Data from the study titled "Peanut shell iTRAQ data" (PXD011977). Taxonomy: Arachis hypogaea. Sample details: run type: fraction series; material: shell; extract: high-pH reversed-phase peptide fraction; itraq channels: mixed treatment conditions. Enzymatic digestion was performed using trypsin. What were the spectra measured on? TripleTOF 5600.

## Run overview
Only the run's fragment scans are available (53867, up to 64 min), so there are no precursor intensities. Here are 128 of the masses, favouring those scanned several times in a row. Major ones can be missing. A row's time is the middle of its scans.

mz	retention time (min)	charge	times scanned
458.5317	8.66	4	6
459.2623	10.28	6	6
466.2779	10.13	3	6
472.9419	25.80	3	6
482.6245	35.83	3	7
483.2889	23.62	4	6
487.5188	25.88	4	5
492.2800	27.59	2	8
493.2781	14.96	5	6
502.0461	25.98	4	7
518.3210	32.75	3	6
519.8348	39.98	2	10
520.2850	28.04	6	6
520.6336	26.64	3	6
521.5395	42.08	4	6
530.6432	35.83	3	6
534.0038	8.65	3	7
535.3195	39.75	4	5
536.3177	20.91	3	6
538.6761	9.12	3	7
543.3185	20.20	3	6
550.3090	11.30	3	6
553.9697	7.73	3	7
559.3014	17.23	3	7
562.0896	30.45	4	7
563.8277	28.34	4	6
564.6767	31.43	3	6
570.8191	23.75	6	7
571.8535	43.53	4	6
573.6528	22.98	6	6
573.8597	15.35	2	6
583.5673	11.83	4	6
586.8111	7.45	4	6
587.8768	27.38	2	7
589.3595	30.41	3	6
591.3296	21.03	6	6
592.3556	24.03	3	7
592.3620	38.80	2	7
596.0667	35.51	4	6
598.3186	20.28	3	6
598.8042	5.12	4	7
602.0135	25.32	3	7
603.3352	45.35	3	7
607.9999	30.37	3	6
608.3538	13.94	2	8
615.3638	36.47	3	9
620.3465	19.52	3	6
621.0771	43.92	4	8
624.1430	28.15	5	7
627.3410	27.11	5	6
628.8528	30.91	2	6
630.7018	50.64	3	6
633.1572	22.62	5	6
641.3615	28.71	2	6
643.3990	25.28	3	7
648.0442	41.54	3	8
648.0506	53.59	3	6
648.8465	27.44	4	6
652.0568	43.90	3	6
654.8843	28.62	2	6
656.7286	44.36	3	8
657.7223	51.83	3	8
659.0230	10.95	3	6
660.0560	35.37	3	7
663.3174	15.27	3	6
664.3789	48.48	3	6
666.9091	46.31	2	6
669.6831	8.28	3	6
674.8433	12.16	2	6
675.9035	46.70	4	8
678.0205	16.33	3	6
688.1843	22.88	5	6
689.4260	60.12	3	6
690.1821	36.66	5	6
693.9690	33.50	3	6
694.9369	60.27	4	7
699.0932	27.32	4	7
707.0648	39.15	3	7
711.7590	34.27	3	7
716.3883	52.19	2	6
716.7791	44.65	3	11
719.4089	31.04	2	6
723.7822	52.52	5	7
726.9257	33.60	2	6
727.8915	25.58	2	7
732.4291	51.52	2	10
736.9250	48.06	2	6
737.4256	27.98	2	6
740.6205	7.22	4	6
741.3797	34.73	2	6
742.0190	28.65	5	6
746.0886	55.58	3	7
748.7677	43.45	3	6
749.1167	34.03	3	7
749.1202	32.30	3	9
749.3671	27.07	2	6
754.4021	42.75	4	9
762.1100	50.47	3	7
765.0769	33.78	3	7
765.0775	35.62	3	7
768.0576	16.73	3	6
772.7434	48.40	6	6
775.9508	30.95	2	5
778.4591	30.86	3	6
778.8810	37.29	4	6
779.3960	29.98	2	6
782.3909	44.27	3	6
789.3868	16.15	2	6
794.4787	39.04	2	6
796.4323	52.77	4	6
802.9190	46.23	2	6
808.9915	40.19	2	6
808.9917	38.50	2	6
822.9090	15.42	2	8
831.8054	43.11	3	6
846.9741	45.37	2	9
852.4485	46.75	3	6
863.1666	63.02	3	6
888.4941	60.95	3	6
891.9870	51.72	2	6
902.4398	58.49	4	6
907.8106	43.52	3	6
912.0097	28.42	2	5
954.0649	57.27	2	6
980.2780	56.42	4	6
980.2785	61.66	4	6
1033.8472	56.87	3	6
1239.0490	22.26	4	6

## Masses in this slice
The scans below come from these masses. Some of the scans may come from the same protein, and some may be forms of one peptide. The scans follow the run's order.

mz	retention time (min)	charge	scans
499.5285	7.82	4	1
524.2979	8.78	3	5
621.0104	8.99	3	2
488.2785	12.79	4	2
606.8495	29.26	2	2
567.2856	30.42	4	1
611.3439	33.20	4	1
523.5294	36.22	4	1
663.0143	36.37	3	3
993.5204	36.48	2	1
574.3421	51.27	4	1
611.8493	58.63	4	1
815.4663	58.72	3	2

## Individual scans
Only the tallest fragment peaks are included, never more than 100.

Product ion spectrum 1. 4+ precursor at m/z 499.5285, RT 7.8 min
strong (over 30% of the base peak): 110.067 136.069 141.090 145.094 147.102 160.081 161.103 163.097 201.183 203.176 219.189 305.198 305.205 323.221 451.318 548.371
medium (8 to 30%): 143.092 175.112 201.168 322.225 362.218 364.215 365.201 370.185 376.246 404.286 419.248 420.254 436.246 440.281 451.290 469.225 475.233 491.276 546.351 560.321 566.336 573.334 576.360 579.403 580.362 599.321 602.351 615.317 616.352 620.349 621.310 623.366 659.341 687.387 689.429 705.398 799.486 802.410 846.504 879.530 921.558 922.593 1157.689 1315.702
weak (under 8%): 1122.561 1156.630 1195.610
Peak annotations:
mz,ion
451.318,y1+
566.336,y2+
879.530,y5+
440.281,y5++
376.246,b1+
546.351,b3+
Call: [+304.2054]-AGIYDEYITVDK[+304.2054], possible

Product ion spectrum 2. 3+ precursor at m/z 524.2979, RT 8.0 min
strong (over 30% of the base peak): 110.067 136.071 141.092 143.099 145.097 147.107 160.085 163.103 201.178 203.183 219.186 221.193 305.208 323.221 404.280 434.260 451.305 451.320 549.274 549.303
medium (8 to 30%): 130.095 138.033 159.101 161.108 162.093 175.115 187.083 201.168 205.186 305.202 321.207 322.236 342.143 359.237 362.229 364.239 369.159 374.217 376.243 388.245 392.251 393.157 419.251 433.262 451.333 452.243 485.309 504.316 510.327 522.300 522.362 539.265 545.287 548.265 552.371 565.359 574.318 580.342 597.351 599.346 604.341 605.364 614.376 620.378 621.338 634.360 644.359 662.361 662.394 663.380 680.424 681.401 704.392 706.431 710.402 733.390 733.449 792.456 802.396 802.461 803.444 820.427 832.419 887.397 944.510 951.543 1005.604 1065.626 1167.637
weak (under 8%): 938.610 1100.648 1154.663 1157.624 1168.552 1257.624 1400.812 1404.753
Peak annotations:
mz,ion
451.320,y1+
552.371,y2+
680.424,y4+
434.260,b1+
549.274,b2+
662.361,b3+
733.390,b4+
820.427,b5+
733.449,y5-H2O+
1005.604,y8-NH3+
644.359,b3-H2O+
634.360,a3+
Call: [+304.2054]-EDLASAGATK[+304.2054], probable

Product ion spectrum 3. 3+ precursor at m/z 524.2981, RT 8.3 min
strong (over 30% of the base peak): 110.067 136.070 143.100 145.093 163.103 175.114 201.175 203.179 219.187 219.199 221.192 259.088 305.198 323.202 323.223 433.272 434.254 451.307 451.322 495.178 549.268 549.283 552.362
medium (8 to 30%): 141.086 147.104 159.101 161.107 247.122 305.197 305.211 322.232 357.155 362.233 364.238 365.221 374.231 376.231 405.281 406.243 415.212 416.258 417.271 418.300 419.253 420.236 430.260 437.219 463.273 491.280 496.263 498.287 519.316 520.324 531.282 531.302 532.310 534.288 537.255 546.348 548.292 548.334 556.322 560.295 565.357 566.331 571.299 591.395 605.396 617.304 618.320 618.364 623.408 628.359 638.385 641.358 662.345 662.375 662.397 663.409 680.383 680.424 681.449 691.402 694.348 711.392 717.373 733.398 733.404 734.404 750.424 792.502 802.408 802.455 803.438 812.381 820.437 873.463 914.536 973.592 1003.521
The same precursor as scan 2 and at about the same time. Shared peaks include that scan's b1+, b2+, b3+, b4+, b5+, y1+, y2+ and y4+.
Peak annotations:
mz,ion
451.322,y1+
552.362,y2+
623.408,y3+
680.424,y4+
376.231,y5++
434.254,b1+
549.283,b2+
662.375,b3+
733.404,b4+
820.437,b5+
605.396,y3-H2O+
663.409,y4-NH3+
531.282,b2-H2O+
873.463,b6-H2O+
305.211,intact tag
Call: [+304.2054]-EDLASAGATK[+304.2054], confident

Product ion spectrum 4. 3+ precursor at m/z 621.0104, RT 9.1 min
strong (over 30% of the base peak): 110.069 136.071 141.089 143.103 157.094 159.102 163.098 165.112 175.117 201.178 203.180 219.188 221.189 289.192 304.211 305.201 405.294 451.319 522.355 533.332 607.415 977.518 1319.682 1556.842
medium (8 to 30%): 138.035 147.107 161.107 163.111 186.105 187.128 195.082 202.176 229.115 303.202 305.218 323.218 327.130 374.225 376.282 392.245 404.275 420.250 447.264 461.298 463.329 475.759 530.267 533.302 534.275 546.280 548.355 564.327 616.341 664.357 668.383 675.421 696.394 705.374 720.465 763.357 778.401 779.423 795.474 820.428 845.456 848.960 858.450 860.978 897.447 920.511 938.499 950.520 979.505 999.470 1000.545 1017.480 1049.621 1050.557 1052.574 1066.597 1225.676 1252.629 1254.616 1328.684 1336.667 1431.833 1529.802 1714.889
Peak annotations:
mz,ion
175.117,y1+
607.415,y2+
304.211,y2++
1066.597,y6+
404.275,b1+
533.332,b2+
696.394,b3+
1052.574,b6+
1254.616,b8+
920.511,y5-H2O+
376.282,a1+
668.383,a3+
Call: [+304.2054]-VEYVQESDK[+304.2054]R, probable

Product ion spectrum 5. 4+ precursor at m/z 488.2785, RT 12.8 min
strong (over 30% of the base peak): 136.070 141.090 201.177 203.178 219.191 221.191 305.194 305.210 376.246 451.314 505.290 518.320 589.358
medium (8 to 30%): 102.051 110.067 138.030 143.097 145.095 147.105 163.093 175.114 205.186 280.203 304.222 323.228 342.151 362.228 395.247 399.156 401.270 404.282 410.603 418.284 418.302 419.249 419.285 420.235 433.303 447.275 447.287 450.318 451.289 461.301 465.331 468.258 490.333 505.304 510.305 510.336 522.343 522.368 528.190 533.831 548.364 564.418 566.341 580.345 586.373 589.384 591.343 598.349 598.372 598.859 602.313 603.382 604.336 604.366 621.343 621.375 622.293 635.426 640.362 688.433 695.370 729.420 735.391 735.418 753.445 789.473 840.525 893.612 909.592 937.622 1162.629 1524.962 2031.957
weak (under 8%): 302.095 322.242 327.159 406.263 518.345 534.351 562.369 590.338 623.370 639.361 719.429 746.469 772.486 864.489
Peak annotations:
mz,ion
451.314,y1+
376.246,b1+
447.287,b2+
518.320,b3+
589.358,b4+
688.433,b5+
789.473,b6+
433.303,y1-H2O+
746.469,y4-H2O+
419.285,a2+
490.333,a3+
305.210,intact tag
Call: [+304.2054]-AAAAVTPANDELAK[+304.2054], confident

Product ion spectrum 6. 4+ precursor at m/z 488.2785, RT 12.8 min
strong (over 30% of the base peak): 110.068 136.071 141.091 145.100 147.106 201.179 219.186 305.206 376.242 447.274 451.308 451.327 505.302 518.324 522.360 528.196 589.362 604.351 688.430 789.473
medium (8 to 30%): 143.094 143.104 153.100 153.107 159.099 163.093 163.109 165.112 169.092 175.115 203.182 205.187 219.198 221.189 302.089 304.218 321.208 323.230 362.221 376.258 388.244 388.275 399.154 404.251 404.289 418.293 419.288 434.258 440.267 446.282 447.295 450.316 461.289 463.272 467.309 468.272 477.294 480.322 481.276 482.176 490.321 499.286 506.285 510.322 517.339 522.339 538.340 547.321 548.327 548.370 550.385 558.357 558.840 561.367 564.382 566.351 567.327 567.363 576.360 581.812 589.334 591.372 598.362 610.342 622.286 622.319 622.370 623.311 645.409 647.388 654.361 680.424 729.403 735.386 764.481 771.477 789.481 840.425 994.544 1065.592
The same precursor as scan 5 and at about the same time. Shared peaks include scan 5's b2+, b3+, b4+, b5+ and b6+.
Peak annotations:
mz,ion
451.327,y1+
522.360,y2+
764.481,y4+
440.267,y5++
447.295,b2+
518.324,b3+
589.362,b4+
688.430,b5+
789.481,b6+
771.477,b6-H2O+
419.288,a2+
490.321,a3+
561.367,a4+
Call: [+304.2054]-AAAAVTPANDELAK[+304.2054], confident

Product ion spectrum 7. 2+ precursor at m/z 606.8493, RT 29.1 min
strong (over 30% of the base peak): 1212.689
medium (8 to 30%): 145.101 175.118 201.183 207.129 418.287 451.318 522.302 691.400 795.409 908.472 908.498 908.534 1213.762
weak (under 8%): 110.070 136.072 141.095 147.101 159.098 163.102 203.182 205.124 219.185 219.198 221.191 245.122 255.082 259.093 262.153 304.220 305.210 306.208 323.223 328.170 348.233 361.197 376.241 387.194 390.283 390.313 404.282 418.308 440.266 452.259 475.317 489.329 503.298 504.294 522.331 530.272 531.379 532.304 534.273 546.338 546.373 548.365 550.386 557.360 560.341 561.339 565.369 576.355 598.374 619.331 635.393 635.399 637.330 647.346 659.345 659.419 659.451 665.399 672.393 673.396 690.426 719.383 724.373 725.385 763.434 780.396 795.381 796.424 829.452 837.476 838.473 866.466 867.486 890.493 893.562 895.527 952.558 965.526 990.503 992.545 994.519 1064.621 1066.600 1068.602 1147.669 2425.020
Peak annotations:
mz,ion
175.118,y1+
262.153,y2+
522.302,y4+
637.330,y5+
724.373,y6+
795.409,y7+
489.329,b2+
576.355,b3+
691.400,b4+
838.473,b5+
245.122,y2-NH3+
504.294,y4-H2O+
619.331,y5-H2O+
548.365,a3+
1212.689,prec+
Call: [+304.2054]-LASDFLSR, confident

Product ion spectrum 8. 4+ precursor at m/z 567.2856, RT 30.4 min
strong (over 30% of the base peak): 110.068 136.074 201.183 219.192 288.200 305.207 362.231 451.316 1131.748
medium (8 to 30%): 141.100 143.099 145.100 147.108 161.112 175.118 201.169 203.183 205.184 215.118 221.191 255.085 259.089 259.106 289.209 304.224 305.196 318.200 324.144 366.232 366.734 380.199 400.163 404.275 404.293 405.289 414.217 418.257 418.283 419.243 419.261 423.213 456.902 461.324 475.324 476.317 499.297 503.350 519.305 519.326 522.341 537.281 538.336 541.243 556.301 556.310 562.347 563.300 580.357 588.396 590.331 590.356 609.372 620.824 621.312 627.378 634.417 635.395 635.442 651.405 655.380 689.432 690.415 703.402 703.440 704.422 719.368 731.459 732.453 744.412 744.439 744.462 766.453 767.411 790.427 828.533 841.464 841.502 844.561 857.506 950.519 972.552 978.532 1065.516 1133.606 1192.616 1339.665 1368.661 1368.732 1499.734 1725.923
Peak annotations:
mz,ion
541.243,y6+
767.411,y8+
362.231,b1+
499.297,b2+
556.310,b3+
655.380,b4+
841.464,b5+
978.532,b6+
563.300,b7++
620.824,b8++
414.217,b8+++
1368.661,b9+
456.902,b9+++
1499.734,b10+
1725.923,b12+
Call: [+304.2054]-GHGVWHFDQMLLHEGGAA, confident

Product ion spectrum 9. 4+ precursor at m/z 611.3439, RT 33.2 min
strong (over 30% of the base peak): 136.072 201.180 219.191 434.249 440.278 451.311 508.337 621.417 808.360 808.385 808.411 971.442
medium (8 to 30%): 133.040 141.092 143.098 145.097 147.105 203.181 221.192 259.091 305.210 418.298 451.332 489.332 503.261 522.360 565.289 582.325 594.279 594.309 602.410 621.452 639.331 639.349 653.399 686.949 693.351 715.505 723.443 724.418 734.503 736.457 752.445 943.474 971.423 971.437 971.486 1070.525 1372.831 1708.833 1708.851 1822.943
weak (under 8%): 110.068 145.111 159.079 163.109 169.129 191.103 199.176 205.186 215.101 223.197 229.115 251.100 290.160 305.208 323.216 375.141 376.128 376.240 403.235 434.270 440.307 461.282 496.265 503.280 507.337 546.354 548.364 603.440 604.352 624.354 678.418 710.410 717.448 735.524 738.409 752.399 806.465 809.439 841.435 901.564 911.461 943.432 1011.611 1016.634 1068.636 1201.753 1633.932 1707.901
Peak annotations: none made
Call: no peptide assigned

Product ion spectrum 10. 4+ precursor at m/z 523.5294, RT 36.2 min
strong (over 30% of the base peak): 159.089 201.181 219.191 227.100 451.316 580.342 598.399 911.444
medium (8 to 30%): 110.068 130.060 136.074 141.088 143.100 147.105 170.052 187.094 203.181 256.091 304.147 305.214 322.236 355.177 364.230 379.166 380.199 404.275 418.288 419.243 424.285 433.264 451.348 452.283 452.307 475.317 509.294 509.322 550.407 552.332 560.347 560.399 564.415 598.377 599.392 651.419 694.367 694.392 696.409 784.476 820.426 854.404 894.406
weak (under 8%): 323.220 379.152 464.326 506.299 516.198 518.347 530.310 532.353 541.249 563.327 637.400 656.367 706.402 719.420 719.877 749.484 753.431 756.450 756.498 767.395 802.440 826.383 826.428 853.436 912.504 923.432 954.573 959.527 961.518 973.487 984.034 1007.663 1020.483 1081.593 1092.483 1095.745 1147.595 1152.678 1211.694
Peak annotations:
mz,ion
451.316,y1+
598.377,y2+
784.476,y3+
954.573,y5+
820.426,y12++
452.283,b1+
509.294,b2+
580.342,b3+
694.392,b4+
854.404,b5+
911.444,b6+
894.406,b6-NH3+
424.285,a1+
159.089,imm. W
305.214,intact tag
Call: [+304.2054]-FGANC[+57.0215]GPEAVWFK[+304.2054], confident

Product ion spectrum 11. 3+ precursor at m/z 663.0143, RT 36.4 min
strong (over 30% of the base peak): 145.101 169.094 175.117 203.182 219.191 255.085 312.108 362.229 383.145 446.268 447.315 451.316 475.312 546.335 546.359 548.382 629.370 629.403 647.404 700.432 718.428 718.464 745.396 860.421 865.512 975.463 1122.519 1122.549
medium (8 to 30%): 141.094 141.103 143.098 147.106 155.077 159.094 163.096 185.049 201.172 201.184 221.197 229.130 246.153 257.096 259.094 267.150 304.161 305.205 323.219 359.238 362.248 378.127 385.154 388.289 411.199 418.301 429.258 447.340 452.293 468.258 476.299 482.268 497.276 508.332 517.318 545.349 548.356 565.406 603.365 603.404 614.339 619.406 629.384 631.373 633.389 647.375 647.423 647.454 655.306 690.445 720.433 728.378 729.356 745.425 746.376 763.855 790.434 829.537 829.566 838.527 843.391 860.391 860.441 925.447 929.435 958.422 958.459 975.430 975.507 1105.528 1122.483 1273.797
Peak annotations:
mz,ion
175.117,y1+
246.153,y2+
359.238,y3+
446.268,y4+
517.318,y5+
745.396,y7+
860.421,y8+
975.463,y9+
1122.519,y10+
362.229,b1+
475.312,b2+
546.359,b3+
647.404,b4+
718.428,b5+
865.512,b6+
229.130,y2-NH3+
728.378,y7-NH3+
843.391,y8-NH3+
958.422,y9-NH3+
629.384,b4-H2O+
700.432,b5-H2O+
447.315,a2+
619.406,a4+
690.445,a5+
378.127,internal FN[+0.9840]D
Call: [+304.2054]-GLATAFFN[+0.9840]DNNASLAR, confident

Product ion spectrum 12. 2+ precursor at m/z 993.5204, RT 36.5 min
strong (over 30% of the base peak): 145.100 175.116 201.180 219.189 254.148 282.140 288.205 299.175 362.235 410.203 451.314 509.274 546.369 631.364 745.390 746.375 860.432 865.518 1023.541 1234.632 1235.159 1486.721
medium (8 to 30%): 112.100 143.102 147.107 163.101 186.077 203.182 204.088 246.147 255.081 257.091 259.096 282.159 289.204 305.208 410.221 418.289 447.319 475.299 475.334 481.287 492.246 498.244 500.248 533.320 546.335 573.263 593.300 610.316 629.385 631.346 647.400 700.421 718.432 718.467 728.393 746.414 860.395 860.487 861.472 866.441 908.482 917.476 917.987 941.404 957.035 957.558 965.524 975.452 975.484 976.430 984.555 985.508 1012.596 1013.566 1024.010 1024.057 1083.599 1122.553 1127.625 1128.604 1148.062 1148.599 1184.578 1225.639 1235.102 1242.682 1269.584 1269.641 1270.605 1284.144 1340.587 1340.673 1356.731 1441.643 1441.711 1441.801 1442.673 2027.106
Relative to scan 11, the neutral mass is about 0.99 Da lighter. Recurring here: that scan's b1+, b4+, b5+, b6+, y1+, y7+ and y8+.
Peak annotations:
mz,ion
175.116,y1+
631.346,y6+
745.390,y7+
860.432,y8+
362.235,b1+
647.400,b4+
718.432,b5+
865.518,b6+
1012.596,b7+
629.385,b4-H2O+
700.421,b5-H2O+
447.319,a2+
Call: [+304.2054]-GLATAFFNDNNASLAR, probable

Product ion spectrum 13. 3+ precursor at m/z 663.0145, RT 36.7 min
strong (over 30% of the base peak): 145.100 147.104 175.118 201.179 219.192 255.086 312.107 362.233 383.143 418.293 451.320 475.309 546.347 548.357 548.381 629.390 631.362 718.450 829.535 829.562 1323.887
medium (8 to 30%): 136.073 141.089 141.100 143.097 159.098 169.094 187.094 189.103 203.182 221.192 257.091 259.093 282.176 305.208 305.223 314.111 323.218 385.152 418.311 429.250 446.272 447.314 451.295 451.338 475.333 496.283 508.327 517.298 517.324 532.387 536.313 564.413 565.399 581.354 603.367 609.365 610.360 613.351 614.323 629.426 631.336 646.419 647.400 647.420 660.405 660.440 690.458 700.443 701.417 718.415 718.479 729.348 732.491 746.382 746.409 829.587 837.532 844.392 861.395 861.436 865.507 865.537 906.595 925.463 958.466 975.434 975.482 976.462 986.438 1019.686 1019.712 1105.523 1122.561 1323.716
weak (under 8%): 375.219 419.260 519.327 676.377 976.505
The same precursor as scan 11 and at about the same time. A modification may sit on another residue here, which would move the fragments between the two sites. The peaks in common include scan 11's b1+, b3+, b4+, b6+, y1+ and y4+.
Peak annotations:
mz,ion
175.118,y1+
446.272,y4+
631.362,y6+
746.382,y7+
861.395,y8+
975.434,y9+
362.233,b1+
546.347,b3+
647.400,b4+
718.450,b5+
865.507,b6+
429.250,y4-NH3+
613.351,y6-H2O+
614.323,y6-NH3+
729.348,y7-NH3+
844.392,y8-NH3+
629.390,b4-H2O+
700.443,b5-H2O+
Call: [+304.2054]-GLATAFFNDN[+0.9840]NASLAR, likely / [+304.2054]-GLATAFFNDNN[+0.9840]ASLAR, unlikely

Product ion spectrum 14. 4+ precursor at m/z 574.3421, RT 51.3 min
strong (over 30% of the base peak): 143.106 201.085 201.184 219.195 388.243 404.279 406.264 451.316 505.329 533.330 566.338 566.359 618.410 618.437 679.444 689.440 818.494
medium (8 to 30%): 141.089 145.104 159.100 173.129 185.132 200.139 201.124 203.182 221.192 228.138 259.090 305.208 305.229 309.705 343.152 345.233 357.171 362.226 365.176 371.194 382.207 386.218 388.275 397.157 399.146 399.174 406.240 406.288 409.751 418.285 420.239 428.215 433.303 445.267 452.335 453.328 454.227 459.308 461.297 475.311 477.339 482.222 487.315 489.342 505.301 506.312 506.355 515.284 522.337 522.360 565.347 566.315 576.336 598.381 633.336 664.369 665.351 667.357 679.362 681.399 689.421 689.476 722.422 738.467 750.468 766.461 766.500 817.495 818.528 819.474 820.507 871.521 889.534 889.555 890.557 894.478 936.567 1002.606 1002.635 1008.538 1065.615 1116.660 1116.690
Peak annotations:
mz,ion
451.316,y1+
566.338,y2+
766.461,y4+
936.567,y6+
1065.615,y7+
406.264,b1+
505.329,b2+
618.410,b3+
689.440,b4+
818.494,b5+
889.534,b6+
1002.606,b7+
1116.660,b8+
487.315,b2-H2O+
871.521,b6-H2O+
477.339,a2+
428.215,internal EAIN
Call: [+304.2054]-TVLAEAINIEGLSLDK[+304.2054], confident

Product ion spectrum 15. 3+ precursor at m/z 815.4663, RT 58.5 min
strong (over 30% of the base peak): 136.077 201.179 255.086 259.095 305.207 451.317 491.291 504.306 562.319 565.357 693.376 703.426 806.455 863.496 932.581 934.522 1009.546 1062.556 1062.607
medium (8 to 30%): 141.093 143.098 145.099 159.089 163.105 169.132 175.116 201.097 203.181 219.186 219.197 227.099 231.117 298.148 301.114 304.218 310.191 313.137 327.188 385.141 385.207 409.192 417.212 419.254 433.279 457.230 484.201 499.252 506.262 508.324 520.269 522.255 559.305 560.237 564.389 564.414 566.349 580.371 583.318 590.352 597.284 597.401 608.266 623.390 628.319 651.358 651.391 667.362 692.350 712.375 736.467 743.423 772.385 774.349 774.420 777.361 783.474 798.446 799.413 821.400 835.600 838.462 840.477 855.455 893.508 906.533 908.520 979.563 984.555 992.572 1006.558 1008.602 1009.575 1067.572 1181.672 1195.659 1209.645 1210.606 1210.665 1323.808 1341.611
Peak annotations:
mz,ion
451.317,y1+
565.357,y2+
783.474,y4+
1009.575,y6+
491.291,b1+
562.319,b2+
693.376,b3+
806.455,b4+
934.522,b6+
1062.556,b8+
1209.645,b9+
159.089,imm. W
Call: [+304.2054]-WAMLGAAGFIIPEAFNK[+304.2054], confident

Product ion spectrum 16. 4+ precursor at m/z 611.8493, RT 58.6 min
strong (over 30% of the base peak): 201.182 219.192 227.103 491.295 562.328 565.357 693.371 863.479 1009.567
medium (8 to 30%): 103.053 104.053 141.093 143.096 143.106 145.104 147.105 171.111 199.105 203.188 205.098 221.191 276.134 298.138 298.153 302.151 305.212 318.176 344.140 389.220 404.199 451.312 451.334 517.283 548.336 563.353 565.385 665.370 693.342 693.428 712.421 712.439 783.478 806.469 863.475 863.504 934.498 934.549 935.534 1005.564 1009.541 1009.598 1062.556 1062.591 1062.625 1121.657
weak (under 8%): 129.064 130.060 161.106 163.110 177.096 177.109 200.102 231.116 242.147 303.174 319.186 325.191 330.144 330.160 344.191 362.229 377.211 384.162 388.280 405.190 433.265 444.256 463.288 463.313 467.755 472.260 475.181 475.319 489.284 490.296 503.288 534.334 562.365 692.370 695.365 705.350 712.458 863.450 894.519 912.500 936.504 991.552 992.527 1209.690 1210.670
The same neutral mass as scan 15, in a different charge state and at about the same time. The peaks in common include that scan's b2+, b3+, b4+, b8+, y1+, y2+, y4+ and y6+.
Peak annotations:
mz,ion
451.312,y1+
565.357,y2+
712.421,y3+
783.478,y4+
912.500,y5+
1009.567,y6+
491.295,b1+
562.328,b2+
693.371,b3+
806.469,b4+
863.475,b5+
934.498,b6+
1005.564,b7+
1062.556,b8+
548.336,y2-NH3+
991.552,y6-H2O+
992.527,y6-NH3+
463.288,a1+
534.334,a2+
665.370,a3+
200.102,internal GAA
276.134,internal AGF
298.138,internal PEA
302.151,internal MLG
389.220,internal AGFI
104.053,imm. M
305.212,intact tag
Call: [+304.2054]-WAMLGAAGFIIPEAFNK[+304.2054], confident

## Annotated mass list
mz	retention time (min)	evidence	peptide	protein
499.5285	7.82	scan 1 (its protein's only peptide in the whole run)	[+304.2054]-AGIYDEYITVDK[+304.2054] (uncertain)	Pectinesterase (A0A444XIK3), if the peptide is right (rests on one peptide)
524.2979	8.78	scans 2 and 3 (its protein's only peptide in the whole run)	[+304.2054]-EDLASAGATK[+304.2054]	H/ACA ribonucleoprotein complex subunit 2 (A0A445AZ27) (rests on one peptide)
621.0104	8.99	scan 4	[+304.2054]-VEYVQESDK[+304.2054]R	RNA helicase (A0A444ZBY6)
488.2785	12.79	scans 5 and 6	[+304.2054]-AAAAVTPANDELAK[+304.2054]	Chlorophyll a-b binding protein, chloroplastic (A0A444YY35)
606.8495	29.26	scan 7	[+304.2054]-LASDFLSR	RNA helicase (A0A444ZBY6)
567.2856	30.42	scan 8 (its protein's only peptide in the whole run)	[+304.2054]-GHGVWHFDQMLLHEGGAA	Ferritin (A0A444YDN1) (rests on one peptide)
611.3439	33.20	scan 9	unknown	-
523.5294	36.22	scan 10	[+304.2054]-FGANC[+57.0215]GPEAVWFK[+304.2054]	Chlorophyll a-b binding protein, chloroplastic (A0A444YY35)
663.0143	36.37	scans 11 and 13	[+304.2054]-GLATAFFN[+0.9840]DNNASLAR	RNA helicase (A0A444ZBY6)
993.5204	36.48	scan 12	[+304.2054]-GLATAFFNDNNASLAR	RNA helicase (A0A444ZBY6)
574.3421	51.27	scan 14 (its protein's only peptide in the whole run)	[+304.2054]-TVLAEAINIEGLSLDK[+304.2054]	Eukaryotic translation initiation factor 3 subunit K (A0A445EPC0) (rests on one peptide)
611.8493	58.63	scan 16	[+304.2054]-WAMLGAAGFIIPEAFNK[+304.2054]	Chlorophyll a-b binding protein, chloroplastic (A0A444YY35)
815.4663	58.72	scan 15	[+304.2054]-WAMLGAAGFIIPEAFNK[+304.2054]	Chlorophyll a-b binding protein, chloroplastic (A0A444YY35)

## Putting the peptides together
- Scans 4, 7, 11, 12 and 13: 3 peptides of RNA helicase (Ahy_B04g069226, A0A444ZBY6). These scans cover residues 384-391, 411-420 and 537-552 of its 637 residues.
- Scans 5, 6, 10, 15 and 16: 3 peptides of Chlorophyll a-b binding protein, chloroplastic (Ahy_B05g074170, A0A444YY35). These scans cover residues 89-102 and 161-190 of its 321 residues.